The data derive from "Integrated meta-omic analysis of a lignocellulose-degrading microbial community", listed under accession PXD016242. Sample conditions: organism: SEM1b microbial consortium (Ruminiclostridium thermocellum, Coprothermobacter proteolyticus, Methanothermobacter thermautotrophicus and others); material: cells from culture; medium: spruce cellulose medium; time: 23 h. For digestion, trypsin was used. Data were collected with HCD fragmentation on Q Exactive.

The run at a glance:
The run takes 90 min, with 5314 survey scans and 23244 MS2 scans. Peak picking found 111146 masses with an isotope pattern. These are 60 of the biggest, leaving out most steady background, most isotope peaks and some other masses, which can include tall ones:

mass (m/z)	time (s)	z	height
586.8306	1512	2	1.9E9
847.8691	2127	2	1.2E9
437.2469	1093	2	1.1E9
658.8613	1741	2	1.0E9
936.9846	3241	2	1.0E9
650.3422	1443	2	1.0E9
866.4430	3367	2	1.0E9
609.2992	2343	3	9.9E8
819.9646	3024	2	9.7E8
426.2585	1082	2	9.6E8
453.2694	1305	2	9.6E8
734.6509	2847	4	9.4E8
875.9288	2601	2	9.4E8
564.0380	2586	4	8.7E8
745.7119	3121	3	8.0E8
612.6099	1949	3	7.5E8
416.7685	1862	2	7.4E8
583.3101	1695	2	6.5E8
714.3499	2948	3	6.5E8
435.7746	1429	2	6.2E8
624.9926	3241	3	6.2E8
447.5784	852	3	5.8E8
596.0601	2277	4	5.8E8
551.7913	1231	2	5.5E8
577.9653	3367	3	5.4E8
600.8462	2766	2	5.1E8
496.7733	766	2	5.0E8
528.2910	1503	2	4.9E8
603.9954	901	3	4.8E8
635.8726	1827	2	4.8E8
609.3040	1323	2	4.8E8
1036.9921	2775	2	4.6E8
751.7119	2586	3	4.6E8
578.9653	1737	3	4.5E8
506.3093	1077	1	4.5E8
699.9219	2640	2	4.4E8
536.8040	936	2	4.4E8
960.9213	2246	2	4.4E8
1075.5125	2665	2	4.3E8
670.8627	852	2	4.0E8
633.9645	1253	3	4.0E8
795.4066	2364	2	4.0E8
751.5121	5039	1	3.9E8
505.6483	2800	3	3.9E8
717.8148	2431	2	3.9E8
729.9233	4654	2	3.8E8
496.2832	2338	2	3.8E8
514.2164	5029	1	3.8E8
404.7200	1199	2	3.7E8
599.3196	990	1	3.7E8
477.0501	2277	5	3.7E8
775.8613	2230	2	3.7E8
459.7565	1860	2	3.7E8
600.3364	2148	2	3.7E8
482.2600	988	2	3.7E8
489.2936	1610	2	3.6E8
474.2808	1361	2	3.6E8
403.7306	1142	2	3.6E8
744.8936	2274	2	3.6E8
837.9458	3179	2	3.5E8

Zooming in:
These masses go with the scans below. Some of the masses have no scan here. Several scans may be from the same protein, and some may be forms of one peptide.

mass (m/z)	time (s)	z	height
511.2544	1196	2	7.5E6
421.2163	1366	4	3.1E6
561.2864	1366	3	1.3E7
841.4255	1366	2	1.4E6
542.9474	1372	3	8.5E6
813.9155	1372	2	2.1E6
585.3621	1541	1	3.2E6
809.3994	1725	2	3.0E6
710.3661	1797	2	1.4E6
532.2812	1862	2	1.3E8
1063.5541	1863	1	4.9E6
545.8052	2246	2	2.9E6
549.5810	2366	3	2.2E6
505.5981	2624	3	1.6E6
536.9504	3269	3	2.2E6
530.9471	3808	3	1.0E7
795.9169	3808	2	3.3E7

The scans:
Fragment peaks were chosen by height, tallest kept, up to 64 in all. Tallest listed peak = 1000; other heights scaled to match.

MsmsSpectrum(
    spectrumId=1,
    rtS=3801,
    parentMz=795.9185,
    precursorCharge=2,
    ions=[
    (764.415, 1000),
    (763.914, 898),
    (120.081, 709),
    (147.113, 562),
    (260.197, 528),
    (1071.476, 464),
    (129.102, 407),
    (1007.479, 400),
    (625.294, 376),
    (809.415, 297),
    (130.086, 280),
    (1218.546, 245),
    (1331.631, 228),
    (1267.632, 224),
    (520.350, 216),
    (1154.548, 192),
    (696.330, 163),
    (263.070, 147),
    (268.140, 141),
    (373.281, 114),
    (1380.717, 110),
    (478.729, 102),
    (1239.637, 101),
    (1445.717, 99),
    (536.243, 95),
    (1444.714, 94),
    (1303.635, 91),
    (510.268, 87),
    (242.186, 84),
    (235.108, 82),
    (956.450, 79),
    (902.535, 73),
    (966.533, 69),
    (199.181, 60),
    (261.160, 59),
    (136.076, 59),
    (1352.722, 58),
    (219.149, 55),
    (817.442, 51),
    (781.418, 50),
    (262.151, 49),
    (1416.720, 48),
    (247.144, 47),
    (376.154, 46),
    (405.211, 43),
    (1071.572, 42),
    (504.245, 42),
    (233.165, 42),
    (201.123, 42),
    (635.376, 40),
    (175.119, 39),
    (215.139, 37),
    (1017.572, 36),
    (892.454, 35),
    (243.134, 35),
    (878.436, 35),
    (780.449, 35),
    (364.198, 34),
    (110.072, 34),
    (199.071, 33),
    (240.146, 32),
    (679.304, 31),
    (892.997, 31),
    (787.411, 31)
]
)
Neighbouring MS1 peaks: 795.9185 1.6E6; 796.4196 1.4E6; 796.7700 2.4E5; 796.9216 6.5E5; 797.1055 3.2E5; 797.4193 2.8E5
Call: (pyro)-QRIEDALM(ox)DFLLK - 0.99
Protein: DUF1911 domain-containing protein (Cthe_2855, A3DJC5, Acetivibrio thermocellus)
Fragment annotation: 147.113 -> y1, 260.197 -> y2, 373.281 -> y3, 520.350 -> y4, 635.376 -> y5, 966.533 -> y8, 268.140 -> b2, 510.268 -> b4, 625.294 -> b5, 696.330 -> b6, 809.415 -> b7, 405.211 -> b7++, 956.450 -> b8, 478.729 -> b8++, 1071.476 -> b9, 536.243 -> b9++, 1218.546 -> b10, 1331.631 -> b11, 1444.714 -> b12, 129.102 -> y1-H2O, 130.086 -> y1-NH3, 242.186 -> y2-H2O, 902.535 -> y8-CH4SO, 364.198 -> b3-NH3, 679.304 -> b6-NH3, 892.454 -> b8-CH4SO, 1007.479 -> b9-CH4SO, 1154.548 -> b10-CH4SO, 1267.632 -> b11-CH4SO, 1380.717 -> b12-CH4SO, 240.146 -> a2, 781.418 -> a7, 1303.635 -> a11, 1416.720 -> a12, 763.914 -> parent-CH4SO++, 215.139 -> int. IE-CO, 233.165 -> int. FL-CO, 243.134 -> int. IE, 261.160 -> int. FL, 263.070 -> int. M(ox)D, 376.154 -> int. LM(ox)D, 120.081 -> immonium F, 764.415 -> parent-CH4SO++ isotope, 1445.717 -> b12 isotope

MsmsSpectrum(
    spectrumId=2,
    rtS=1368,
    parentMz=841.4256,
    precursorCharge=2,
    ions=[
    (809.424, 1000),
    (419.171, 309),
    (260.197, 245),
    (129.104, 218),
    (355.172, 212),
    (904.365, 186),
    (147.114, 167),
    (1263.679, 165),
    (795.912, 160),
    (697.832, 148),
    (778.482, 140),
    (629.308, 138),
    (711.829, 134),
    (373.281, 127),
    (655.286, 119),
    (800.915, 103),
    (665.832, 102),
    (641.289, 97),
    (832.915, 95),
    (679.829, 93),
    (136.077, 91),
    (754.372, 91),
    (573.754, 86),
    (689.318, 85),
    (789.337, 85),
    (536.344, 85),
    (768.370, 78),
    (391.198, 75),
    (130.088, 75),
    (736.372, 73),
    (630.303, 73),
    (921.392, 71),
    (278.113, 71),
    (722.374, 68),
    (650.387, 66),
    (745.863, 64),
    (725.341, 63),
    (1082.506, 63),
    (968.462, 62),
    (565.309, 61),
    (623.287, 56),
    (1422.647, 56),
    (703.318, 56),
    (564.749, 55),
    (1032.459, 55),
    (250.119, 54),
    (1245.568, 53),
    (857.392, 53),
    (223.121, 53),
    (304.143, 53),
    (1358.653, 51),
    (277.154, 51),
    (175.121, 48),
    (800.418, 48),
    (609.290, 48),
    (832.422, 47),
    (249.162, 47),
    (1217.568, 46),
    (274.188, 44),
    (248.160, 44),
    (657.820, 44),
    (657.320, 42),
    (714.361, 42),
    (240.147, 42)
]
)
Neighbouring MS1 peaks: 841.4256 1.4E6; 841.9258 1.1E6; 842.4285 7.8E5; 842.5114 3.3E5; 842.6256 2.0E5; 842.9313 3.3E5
Call: M(ox)RDPLC(cam)DKNYLLK - 0.99
Protein: DUF1911 domain-containing protein (Cthe_2855, A3DJC5, Acetivibrio thermocellus)
Fragment annotation: 147.114 -> y1, 260.197 -> y2, 373.281 -> y3, 536.344 -> y4, 650.387 -> y5, 778.482 -> y6, 1263.679 -> y10, 304.143 -> b2, 419.171 -> b3, 629.308 -> b5, 789.337 -> b6, 904.365 -> b7, 1032.459 -> b8, 573.754 -> b9++, 655.286 -> b10++, 1422.647 -> b11, 711.829 -> b11++, 768.370 -> b12++, 129.104 -> y1-H2O, 130.088 -> y1-NH3, 240.147 -> b2-CH4SO, 355.172 -> b3-CH4SO, 565.309 -> b5-CH4SO, 725.341 -> b6-CH4SO, 968.462 -> b8-CH4SO, 1082.506 -> b9-CH4SO, 564.749 -> b9-H2O++, 1245.568 -> b10-CH4SO, 1358.653 -> b11-CH4SO, 703.318 -> b11-NH3++, 809.424 -> parent-CH4SO++, 832.422 -> parent-H2O++, 832.915 -> parent-NH3++, 250.119 -> int. NY-CO, 277.154 -> int. YL, 278.113 -> int. NY, 391.198 -> int. NYL, 136.077 -> immonium Y

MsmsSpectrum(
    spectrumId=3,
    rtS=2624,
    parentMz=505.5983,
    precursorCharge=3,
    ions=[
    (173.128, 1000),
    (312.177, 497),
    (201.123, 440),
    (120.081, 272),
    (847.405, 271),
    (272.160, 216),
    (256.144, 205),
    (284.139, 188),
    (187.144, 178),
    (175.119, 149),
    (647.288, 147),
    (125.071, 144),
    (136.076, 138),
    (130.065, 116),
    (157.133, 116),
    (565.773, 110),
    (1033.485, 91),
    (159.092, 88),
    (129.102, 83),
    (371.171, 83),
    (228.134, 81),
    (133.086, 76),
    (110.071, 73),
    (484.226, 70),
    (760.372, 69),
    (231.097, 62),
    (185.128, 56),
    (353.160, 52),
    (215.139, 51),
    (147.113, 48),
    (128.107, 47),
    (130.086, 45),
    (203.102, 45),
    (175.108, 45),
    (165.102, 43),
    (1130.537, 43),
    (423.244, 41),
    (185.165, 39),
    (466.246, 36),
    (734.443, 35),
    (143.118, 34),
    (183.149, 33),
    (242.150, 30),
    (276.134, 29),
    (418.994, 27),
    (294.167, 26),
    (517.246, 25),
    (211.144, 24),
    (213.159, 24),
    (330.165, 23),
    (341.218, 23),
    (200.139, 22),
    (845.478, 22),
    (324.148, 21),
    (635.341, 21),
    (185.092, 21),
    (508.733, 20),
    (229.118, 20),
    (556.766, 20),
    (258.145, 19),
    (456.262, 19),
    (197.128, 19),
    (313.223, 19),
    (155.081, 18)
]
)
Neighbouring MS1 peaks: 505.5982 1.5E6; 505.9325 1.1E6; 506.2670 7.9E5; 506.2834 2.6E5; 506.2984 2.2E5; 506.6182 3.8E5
Call: SLALPWSIYGDHR - 0.99
Protein: Pyruvate flavodoxin/ferredoxin oxidoreductase domain protein (Cthe_2796, A3DJ66, Acetivibrio thermocellus)
Fragment annotation: 175.119 -> y1, 312.177 -> y2, 484.226 -> y4, 647.288 -> y5, 324.148 -> y5++, 760.372 -> y6, 847.405 -> y7, 1033.485 -> y8, 517.246 -> y8++, 1130.537 -> y9, 565.773 -> y9++, 201.123 -> b2, 272.160 -> b3, 294.167 -> y2-H2O, 508.733 -> y8-NH3++, 556.766 -> y9-H2O++, 173.128 -> a2, 157.133 -> int. LA-CO, 183.149 -> int. LP-CO, 185.128 -> int. LA, 211.144 -> int. LP, 256.144 -> int. PW-CO, 284.139 -> int. PW, 353.160 -> int. PWS-H2O, 371.171 -> int. PWS, 110.071 -> immonium H, 136.076 -> immonium Y, 159.092 -> immonium W

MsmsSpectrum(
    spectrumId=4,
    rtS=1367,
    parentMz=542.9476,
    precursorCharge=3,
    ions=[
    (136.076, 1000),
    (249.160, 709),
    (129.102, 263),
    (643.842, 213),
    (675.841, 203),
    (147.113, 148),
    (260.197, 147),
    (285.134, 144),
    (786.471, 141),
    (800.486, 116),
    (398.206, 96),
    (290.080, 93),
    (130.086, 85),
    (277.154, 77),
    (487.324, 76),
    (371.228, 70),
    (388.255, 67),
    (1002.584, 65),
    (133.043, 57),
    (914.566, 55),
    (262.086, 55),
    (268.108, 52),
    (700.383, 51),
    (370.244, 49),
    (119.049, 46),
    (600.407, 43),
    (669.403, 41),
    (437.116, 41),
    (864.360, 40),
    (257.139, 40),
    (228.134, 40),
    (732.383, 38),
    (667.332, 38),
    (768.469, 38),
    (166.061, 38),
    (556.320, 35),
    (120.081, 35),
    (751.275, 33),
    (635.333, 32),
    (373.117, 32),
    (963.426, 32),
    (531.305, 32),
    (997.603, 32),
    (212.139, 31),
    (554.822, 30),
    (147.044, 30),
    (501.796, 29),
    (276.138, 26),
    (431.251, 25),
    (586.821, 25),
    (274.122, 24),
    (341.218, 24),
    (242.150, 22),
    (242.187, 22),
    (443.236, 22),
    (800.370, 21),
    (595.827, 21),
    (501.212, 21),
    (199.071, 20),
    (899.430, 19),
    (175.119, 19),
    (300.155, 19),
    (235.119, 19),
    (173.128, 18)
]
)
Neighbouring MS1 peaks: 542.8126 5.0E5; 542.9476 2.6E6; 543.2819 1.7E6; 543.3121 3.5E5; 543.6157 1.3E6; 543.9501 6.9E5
Call: YIC(cam)EM(ox)KGEIVQLK - 0.99
Protein: DUF1911 domain-containing protein (Cthe_2855, A3DJC5, Acetivibrio thermocellus)
Fragment annotation: 147.113 -> y1, 260.197 -> y2, 388.255 -> y3, 487.324 -> y4, 600.407 -> y5, 786.471 -> y7, 914.566 -> y8, 531.305 -> y9++, 595.827 -> y10++, 675.841 -> y11++, 732.383 -> y12++, 277.154 -> b2, 129.102 -> y1-H2O, 130.086 -> y1-NH3, 242.187 -> y2-H2O, 370.244 -> y3-H2O, 371.228 -> y3-NH3, 997.603 -> y9-CH4SO, 586.821 -> y10-H2O++, 643.842 -> y11-CH4SO++, 667.332 -> y11-NH3++, 700.383 -> y12-CH4SO++, 963.426 -> b8-CH4SO, 249.160 -> a2, 228.134 -> int. VQ, 242.150 -> int. QL, 262.086 -> int. C(cam)E-CO, 274.122 -> int. IC(cam), 276.138 -> int. M(ox)K, 290.080 -> int. C(cam)E, 300.155 -> int. GEI, 341.218 -> int. IVQ, 437.116 -> int. C(cam)EM(ox), 133.043 -> immonium C(cam), 136.076 -> immonium Y

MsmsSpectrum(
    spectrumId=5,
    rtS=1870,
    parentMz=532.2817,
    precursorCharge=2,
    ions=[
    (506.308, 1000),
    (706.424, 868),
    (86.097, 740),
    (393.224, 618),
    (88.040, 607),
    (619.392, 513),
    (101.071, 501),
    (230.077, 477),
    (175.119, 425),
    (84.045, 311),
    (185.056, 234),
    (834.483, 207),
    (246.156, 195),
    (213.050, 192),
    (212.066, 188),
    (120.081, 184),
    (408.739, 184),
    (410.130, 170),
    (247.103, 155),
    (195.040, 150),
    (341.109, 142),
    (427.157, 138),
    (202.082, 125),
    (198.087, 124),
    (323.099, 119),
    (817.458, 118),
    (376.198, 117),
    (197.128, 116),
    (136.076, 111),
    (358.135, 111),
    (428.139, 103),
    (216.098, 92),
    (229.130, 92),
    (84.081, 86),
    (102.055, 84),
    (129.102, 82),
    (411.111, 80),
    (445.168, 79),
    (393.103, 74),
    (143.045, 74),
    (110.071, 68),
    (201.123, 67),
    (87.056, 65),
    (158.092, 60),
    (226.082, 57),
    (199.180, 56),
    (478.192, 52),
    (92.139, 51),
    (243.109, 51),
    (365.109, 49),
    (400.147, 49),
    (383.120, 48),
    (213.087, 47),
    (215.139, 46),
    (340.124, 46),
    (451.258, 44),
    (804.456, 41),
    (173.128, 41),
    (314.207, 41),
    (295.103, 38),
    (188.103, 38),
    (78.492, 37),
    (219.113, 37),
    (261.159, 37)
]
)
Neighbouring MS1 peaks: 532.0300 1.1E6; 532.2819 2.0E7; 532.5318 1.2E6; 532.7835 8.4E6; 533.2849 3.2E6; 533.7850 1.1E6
Call: DNQSIIFAR - 0.99
Protein: DUF1911 domain-containing protein (Cthe_2855, A3DJC5, Acetivibrio thermocellus)
Fragment annotation: 175.119 -> y1, 246.156 -> y2, 393.224 -> y3, 506.308 -> y4, 619.392 -> y5, 706.424 -> y6, 834.483 -> y7, 230.077 -> b2, 358.135 -> b3, 445.168 -> b4, 158.092 -> y1-NH3, 229.130 -> y2-NH3, 376.198 -> y3-NH3, 817.458 -> y7-NH3, 408.739 -> y7-H2O++, 212.066 -> b2-H2O, 213.050 -> b2-NH3, 340.124 -> b3-H2O, 341.109 -> b3-NH3, 427.157 -> b4-H2O, 428.139 -> b4-NH3, 88.040 -> a1, 202.082 -> a2, 173.128 -> int. SI-CO, 188.103 -> int. QS-CO, 198.087 -> int. QS-H2O, 201.123 -> int. SI, 216.098 -> int. QS, 219.113 -> int. FA, 243.109 -> int. NQ, 261.159 -> int. IF, 314.207 -> int. SII, 84.045 -> immonium Q-NH3, 86.097 -> immonium L/I, 87.056 -> immonium N, 101.071 -> immonium Q, 120.081 -> immonium F

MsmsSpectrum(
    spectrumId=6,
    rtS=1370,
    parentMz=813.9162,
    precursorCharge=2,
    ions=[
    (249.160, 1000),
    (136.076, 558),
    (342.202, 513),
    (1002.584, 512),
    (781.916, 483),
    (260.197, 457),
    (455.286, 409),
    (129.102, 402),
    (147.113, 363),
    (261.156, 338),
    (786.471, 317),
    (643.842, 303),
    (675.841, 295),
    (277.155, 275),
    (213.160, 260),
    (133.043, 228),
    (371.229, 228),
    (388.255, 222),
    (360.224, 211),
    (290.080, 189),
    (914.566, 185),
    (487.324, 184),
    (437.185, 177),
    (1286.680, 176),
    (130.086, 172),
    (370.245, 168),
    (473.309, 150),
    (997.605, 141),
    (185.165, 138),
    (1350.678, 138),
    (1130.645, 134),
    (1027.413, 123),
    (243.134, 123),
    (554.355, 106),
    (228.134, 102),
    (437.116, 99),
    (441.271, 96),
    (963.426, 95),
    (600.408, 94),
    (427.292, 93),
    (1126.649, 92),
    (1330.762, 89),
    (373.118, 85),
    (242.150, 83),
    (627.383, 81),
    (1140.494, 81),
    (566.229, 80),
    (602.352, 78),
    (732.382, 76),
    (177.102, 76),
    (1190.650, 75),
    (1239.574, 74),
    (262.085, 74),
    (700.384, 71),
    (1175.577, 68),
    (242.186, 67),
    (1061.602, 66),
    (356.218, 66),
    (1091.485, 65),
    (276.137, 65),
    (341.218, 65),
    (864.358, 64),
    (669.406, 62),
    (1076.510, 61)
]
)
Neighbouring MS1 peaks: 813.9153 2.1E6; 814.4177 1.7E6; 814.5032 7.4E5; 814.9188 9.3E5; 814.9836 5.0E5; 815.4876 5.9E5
The same neutral mass as scan 4, at another charge and at about the same time. The peaks in common include that scan's y2, y3, y4, y5, y7, y8, y11++ and y12++.
Call: YIC(cam)EM(ox)KGEIVQLK - 0.99
Protein: DUF1911 domain-containing protein (Cthe_2855, A3DJC5, Acetivibrio thermocellus)
Fragment annotation: 147.113 -> y1, 260.197 -> y2, 388.255 -> y3, 487.324 -> y4, 600.408 -> y5, 786.471 -> y7, 914.566 -> y8, 1061.602 -> y9, 1190.650 -> y10, 1350.678 -> y11, 675.841 -> y11++, 732.382 -> y12++, 277.155 -> b2, 437.185 -> b3, 566.229 -> b4, 1027.413 -> b8, 1239.574 -> b10, 129.102 -> y1-H2O, 130.086 -> y1-NH3, 242.186 -> y2-H2O, 370.245 -> y3-H2O, 371.229 -> y3-NH3, 997.605 -> y9-CH4SO, 1126.649 -> y10-CH4SO, 1286.680 -> y11-CH4SO, 643.842 -> y11-CH4SO++, 700.384 -> y12-CH4SO++, 963.426 -> b8-CH4SO, 1076.510 -> b9-CH4SO, 1175.577 -> b10-CH4SO, 249.160 -> a2, 781.916 -> parent-CH4SO++, 185.165 -> int. IV-CO, 213.160 -> int. IV, 228.134 -> int. VQ, 242.150 -> int. QL, 243.134 -> int. EI, 262.085 -> int. C(cam)E-CO, 276.137 -> int. M(ox)K, 290.080 -> int. C(cam)E, 341.218 -> int. IVQ, 342.202 -> int. EIV, 437.116 -> int. C(cam)EM(ox), 133.043 -> immonium C(cam), 136.076 -> immonium Y

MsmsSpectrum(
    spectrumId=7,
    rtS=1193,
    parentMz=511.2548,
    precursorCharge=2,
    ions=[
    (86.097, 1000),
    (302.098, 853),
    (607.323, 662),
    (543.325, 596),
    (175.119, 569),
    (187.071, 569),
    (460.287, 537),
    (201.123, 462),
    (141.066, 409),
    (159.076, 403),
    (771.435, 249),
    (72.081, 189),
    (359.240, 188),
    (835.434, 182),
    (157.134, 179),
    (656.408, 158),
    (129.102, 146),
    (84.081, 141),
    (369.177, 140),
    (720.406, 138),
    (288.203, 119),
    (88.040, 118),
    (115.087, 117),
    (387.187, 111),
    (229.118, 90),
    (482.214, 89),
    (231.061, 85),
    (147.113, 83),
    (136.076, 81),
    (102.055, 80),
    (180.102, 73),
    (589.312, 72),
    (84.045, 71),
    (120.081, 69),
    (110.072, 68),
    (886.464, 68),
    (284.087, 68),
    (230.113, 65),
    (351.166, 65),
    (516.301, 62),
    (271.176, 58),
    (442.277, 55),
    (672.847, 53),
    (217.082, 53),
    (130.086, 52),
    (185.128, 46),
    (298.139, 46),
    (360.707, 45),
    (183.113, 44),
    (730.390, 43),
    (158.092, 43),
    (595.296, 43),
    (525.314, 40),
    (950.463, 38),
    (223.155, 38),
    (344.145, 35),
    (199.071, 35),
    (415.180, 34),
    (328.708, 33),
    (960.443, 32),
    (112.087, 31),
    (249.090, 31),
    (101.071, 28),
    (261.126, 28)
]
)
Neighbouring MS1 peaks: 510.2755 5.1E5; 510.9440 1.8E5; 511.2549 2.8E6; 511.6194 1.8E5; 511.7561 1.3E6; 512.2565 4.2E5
Call: none found

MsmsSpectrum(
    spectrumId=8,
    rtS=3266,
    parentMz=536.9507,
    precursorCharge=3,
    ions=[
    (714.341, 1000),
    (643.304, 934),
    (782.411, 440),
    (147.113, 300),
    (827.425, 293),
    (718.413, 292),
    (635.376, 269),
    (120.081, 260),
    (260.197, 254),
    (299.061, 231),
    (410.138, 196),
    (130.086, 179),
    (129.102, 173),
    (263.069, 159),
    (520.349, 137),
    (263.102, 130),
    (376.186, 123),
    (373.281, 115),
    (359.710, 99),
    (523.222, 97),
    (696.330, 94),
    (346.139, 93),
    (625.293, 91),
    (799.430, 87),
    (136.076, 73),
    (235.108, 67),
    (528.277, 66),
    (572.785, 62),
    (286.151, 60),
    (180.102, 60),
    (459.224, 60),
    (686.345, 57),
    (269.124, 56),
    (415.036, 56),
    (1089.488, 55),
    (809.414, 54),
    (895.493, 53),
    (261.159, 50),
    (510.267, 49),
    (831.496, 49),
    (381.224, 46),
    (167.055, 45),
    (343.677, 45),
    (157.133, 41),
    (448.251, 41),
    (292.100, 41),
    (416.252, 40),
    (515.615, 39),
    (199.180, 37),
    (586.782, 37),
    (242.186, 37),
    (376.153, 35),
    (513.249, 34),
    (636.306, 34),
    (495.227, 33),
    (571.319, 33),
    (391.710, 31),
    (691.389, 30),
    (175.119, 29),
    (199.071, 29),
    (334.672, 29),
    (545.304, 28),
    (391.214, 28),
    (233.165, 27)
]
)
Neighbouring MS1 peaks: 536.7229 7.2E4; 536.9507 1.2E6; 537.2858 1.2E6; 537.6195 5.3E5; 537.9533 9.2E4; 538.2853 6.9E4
Against scan 1, the neutral mass is about 18.01 Da heavier. Recurring here: scan 1's y1, y2, y3, y4 and y5. Shifted by that mass: scan 1's b2 to 286.151, b4 to 528.277, b5 to 643.304, b6 to 714.341, b7 to 827.425.
Call: Q(deam)RIEDALM(ox)DFLLK - 0.99
Protein: DUF1911 domain-containing protein (Cthe_2855, A3DJC5, Acetivibrio thermocellus)
Fragment annotation: 147.113 -> y1, 260.197 -> y2, 373.281 -> y3, 520.349 -> y4, 635.376 -> y5, 782.411 -> y6, 391.710 -> y6++, 895.493 -> y7, 448.251 -> y7++, 286.151 -> b2, 528.277 -> b4, 643.304 -> b5, 714.341 -> b6, 827.425 -> b7, 1089.488 -> b9, 129.102 -> y1-H2O, 130.086 -> y1-NH3, 242.186 -> y2-H2O, 718.413 -> y6-CH4SO, 359.710 -> y6-CH4SO++, 831.496 -> y7-CH4SO, 416.252 -> y7-CH4SO++, 269.124 -> b2-NH3, 381.224 -> b3-H2O, 510.267 -> b4-H2O, 625.293 -> b5-H2O, 696.330 -> b6-H2O, 809.414 -> b7-H2O, 686.345 -> a6, 799.430 -> a7, 515.615 -> parent-CH4SO+++, 233.165 -> int. FL-CO, 235.108 -> int. DF-CO, 261.159 -> int. FL, 263.069 -> int. M(ox)D, 263.102 -> int. DF, 376.153 -> int. LM(ox)D, 376.186 -> int. DFL, 410.138 -> int. M(ox)DF, 523.222 -> int. LM(ox)DF, 120.081 -> immonium F

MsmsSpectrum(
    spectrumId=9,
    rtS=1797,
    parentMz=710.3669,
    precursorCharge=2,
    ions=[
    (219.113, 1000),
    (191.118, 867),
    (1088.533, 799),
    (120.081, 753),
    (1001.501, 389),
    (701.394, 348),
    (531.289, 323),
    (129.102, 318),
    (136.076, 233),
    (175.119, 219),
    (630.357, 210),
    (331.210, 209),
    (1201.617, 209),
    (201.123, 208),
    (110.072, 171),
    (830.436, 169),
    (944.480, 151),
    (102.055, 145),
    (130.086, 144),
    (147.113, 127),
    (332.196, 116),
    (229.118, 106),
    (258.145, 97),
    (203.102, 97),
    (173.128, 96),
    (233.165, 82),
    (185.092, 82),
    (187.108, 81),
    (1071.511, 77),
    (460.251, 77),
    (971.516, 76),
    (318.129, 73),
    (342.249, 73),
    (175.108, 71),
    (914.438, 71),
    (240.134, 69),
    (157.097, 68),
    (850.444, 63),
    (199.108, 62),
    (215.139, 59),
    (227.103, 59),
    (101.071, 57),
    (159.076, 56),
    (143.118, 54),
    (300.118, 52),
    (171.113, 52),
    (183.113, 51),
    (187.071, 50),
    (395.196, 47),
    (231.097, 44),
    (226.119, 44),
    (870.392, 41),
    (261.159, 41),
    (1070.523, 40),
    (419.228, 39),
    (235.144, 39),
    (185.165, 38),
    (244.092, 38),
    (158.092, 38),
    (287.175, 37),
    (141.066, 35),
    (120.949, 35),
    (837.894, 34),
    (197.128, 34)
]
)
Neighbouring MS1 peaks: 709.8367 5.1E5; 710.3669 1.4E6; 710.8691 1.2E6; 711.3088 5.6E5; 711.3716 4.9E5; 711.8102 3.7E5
Call: AFLSGNEAVAEGVR - 0.99
Protein: Pyruvate flavodoxin/ferredoxin oxidoreductase domain protein (Cthe_2796, A3DJ66, Acetivibrio thermocellus)
Fragment annotation: 175.119 -> y1, 331.210 -> y3, 460.251 -> y4, 531.289 -> y5, 630.357 -> y6, 701.394 -> y7, 830.436 -> y8, 944.480 -> y9, 1001.501 -> y10, 1088.533 -> y11, 1201.617 -> y12, 219.113 -> b2, 332.196 -> b3, 419.228 -> b4, 158.092 -> y1-NH3, 1070.523 -> y11-H2O, 1071.511 -> b11-H2O, 191.118 -> a2, 129.102 -> int. GV-CO, 143.118 -> int. AV-CO, 157.097 -> int. GV, 159.076 -> int. EG-CO, 171.113 -> int. AV, 173.128 -> int. LS-CO, 183.113 -> int. LS-H2O, 187.071 -> int. EG, 201.123 -> int. LS, 233.165 -> int. FL-CO, 240.134 -> int. LSG-H2O, 244.092 -> int. NE, 258.145 -> int. LSG, 261.159 -> int. FL, 102.055 -> immonium E, 120.081 -> immonium F

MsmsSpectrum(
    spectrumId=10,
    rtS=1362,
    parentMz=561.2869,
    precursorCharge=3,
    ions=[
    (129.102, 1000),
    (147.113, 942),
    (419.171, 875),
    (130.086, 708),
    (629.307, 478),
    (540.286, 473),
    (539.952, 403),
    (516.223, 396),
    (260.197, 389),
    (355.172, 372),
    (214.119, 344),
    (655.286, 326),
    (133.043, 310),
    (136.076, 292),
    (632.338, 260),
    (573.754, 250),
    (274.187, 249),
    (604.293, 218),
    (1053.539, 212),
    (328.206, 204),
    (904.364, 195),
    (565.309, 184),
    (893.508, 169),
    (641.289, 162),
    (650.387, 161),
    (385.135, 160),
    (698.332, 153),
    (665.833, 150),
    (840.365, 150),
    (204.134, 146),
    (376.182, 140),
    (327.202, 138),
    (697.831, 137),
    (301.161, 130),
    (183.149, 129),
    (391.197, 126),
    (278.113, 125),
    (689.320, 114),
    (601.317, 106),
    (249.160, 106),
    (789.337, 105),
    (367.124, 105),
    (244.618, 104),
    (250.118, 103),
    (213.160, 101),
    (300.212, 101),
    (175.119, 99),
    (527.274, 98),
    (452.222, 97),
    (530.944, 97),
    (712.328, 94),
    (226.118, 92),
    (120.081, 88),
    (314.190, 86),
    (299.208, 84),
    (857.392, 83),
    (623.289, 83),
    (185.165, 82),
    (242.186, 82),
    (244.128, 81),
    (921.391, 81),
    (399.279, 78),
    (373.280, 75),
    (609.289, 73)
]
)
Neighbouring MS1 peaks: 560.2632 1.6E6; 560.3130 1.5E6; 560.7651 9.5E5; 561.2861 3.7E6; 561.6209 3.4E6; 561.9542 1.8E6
Same neutral mass as scan 2, at another charge and at about the same time. Recurring here: scan 2's b6, b7, b9++, b10++, y1, y2, y3 and y5.
Call: M(ox)RDPLC(cam)DKNYLLK - 0.99
Protein: DUF1911 domain-containing protein (Cthe_2855, A3DJC5, Acetivibrio thermocellus)
Fragment annotation: 147.113 -> y1, 260.197 -> y2, 373.280 -> y3, 650.387 -> y5, 893.508 -> y7, 1053.539 -> y8, 527.274 -> y8++, 632.338 -> y10++, 419.171 -> b3, 516.223 -> b4, 629.307 -> b5, 789.337 -> b6, 904.364 -> b7, 573.754 -> b9++, 655.286 -> b10++, 129.102 -> y1-H2O, 130.086 -> y1-NH3, 242.186 -> y2-H2O, 355.172 -> b3-CH4SO, 452.222 -> b4-CH4SO, 565.309 -> b5-CH4SO, 840.365 -> b7-CH4SO, 601.317 -> a5, 539.952 -> parent-CH4SO+++, 244.128 -> int. DK, 250.118 -> int. NY-CO, 278.113 -> int. NY, 391.197 -> int. NYL, 133.043 -> immonium C(cam), 136.076 -> immonium Y, 540.286 -> parent-CH4SO+++ isotope

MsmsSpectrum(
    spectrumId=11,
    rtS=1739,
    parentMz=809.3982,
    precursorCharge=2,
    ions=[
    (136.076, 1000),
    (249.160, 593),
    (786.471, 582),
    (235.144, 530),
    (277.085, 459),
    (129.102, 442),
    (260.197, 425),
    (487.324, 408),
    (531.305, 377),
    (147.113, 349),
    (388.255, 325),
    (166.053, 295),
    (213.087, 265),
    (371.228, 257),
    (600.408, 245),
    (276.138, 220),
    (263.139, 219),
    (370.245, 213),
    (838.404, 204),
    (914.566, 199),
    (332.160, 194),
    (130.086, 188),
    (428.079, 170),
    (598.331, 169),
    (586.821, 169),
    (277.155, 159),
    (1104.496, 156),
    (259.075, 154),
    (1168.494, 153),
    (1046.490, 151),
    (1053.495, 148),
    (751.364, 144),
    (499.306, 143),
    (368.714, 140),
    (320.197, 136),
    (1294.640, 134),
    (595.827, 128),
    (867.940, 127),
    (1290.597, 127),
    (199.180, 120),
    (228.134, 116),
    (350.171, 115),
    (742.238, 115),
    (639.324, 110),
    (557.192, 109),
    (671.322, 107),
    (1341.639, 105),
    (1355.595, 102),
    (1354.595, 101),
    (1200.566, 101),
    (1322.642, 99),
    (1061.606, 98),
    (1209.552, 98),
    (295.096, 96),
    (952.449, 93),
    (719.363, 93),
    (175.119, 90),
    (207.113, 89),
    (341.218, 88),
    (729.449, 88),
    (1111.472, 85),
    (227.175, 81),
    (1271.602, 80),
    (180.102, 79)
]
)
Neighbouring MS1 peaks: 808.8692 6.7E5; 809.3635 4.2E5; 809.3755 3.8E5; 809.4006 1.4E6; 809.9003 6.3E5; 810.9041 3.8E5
Compared with scan 6, the neutral mass is about 9.04 Da lighter. The peaks in common include that scan's y1, y2, y3, y4, y5, y7, y8 and y9. Moved by the same mass, divided by the ion's charge: that scan's b4 to 557.192, y11 to 1341.639, y11++ to 671.322.
Call: YIC(triox)EM(ox)KGEIVQLK - 0.90
Protein: DUF1911 domain-containing protein (Cthe_2855, A3DJC5, Acetivibrio thermocellus)
Fragment annotation: 147.113 -> y1, 260.197 -> y2, 388.255 -> y3, 487.324 -> y4, 600.408 -> y5, 729.449 -> y6, 786.471 -> y7, 914.566 -> y8, 1061.606 -> y9, 531.305 -> y9++, 595.827 -> y10++, 1341.639 -> y11, 671.322 -> y11++, 277.155 -> b2, 557.192 -> b4, 129.102 -> y1-H2O, 130.086 -> y1-NH3, 370.245 -> y3-H2O, 371.228 -> y3-NH3, 499.306 -> y9-CH4SO++, 586.821 -> y10-H2O++, 639.324 -> y11-CH4SO++, 249.160 -> a2, 228.134 -> int. VQ, 259.075 -> int. EM(ox)-H2O, 276.138 -> int. M(ox)K, 277.085 -> int. EM(ox), 341.218 -> int. IVQ, 428.079 -> int. C(triox)EM(ox), 136.076 -> immonium Y

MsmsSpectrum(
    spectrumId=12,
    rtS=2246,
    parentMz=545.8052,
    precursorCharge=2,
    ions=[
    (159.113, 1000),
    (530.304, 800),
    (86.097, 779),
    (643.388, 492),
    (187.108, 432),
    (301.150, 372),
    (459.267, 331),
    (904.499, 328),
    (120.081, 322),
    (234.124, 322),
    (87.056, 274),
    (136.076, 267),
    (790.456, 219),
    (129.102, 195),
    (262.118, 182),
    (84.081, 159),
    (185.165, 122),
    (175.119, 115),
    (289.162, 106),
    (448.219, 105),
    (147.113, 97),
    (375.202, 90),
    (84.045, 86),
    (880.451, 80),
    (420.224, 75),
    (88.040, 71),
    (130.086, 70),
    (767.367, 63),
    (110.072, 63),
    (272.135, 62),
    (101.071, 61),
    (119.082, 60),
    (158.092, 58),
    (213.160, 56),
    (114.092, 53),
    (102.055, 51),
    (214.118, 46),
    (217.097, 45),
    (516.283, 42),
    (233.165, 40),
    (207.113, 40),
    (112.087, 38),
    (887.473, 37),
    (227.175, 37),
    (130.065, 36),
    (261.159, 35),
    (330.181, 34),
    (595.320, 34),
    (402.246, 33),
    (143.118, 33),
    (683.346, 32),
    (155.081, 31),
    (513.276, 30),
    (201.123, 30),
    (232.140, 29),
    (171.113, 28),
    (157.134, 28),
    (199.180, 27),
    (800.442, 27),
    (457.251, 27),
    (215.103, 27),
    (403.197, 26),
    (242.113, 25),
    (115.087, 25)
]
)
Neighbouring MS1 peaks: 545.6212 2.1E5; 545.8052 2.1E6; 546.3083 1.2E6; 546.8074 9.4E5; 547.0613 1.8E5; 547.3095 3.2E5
Call: SVNFIAGLGGR - 0.99
Protein: Pyruvate flavodoxin/ferredoxin oxidoreductase domain protein (Cthe_2796, A3DJ66, Acetivibrio thermocellus)
Fragment annotation: 175.119 -> y1, 232.140 -> y2, 289.162 -> y3, 402.246 -> y4, 459.267 -> y5, 530.304 -> y6, 643.388 -> y7, 790.456 -> y8, 904.499 -> y9, 187.108 -> b2, 301.150 -> b3, 448.219 -> b4, 158.092 -> y1-NH3, 272.135 -> y3-NH3, 513.276 -> y6-NH3, 887.473 -> y9-NH3, 159.113 -> a2, 420.224 -> a4, 143.118 -> int. GL-CO, 171.113 -> int. GL, 214.118 -> int. VN, 233.165 -> int. FI-CO, 234.124 -> int. NF-CO, 261.159 -> int. FI, 262.118 -> int. NF, 375.202 -> int. NFI, 86.097 -> immonium L/I, 87.056 -> immonium N, 112.087 -> immonium R-NH3, 120.081 -> immonium F

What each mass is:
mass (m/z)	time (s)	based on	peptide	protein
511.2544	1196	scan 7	unlabelled	-
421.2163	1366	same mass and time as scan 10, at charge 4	M(ox)RDPLC(cam)DKNYLLK	DUF1911 domain-containing protein (A3DJC5)
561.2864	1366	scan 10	M(ox)RDPLC(cam)DKNYLLK	DUF1911 domain-containing protein (A3DJC5)
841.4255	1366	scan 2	M(ox)RDPLC(cam)DKNYLLK	DUF1911 domain-containing protein (A3DJC5)
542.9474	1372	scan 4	YIC(cam)EM(ox)KGEIVQLK	DUF1911 domain-containing protein (A3DJC5)
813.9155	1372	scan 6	YIC(cam)EM(ox)KGEIVQLK	DUF1911 domain-containing protein (A3DJC5)
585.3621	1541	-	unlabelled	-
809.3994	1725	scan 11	YIC(triox)EM(ox)KGEIVQLK	DUF1911 domain-containing protein (A3DJC5)
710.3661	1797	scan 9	AFLSGNEAVAEGVR	Pyruvate flavodoxin/ferredoxin oxidoreductase domain protein (A3DJ66)
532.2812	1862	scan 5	DNQSIIFAR	DUF1911 domain-containing protein (A3DJC5)
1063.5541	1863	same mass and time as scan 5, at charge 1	DNQSIIFAR	DUF1911 domain-containing protein (A3DJC5)
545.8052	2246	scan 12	SVNFIAGLGGR	Pyruvate flavodoxin/ferredoxin oxidoreductase domain protein (A3DJ66)
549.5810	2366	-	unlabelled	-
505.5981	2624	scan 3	SLALPWSIYGDHR	Pyruvate flavodoxin/ferredoxin oxidoreductase domain protein (A3DJ66)
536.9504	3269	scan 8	Q(deam)RIEDALM(ox)DFLLK	DUF1911 domain-containing protein (A3DJC5)
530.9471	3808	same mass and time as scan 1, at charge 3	(pyro)-QRIEDALM(ox)DFLLK	DUF1911 domain-containing protein (A3DJC5)
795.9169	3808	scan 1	(pyro)-QRIEDALM(ox)DFLLK	DUF1911 domain-containing protein (A3DJC5)

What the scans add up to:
- Scans 1, 2, 4, 5, 6, 8, 10 and 11: 4 peptides of DUF1911 domain-containing protein (Cthe_2855, A3DJC5, Acetivibrio thermocellus). These scans cover residues 1-13, 21-33, 46-54 and 130-142 of its 412 residues.
- Scans 3, 9 and 12: 3 peptides of Pyruvate flavodoxin/ferredoxin oxidoreductase domain protein (Cthe_2796, A3DJ66, Acetivibrio thermocellus). These scans cover residues 5-18, 110-122 and 348-358 of its 395 residues.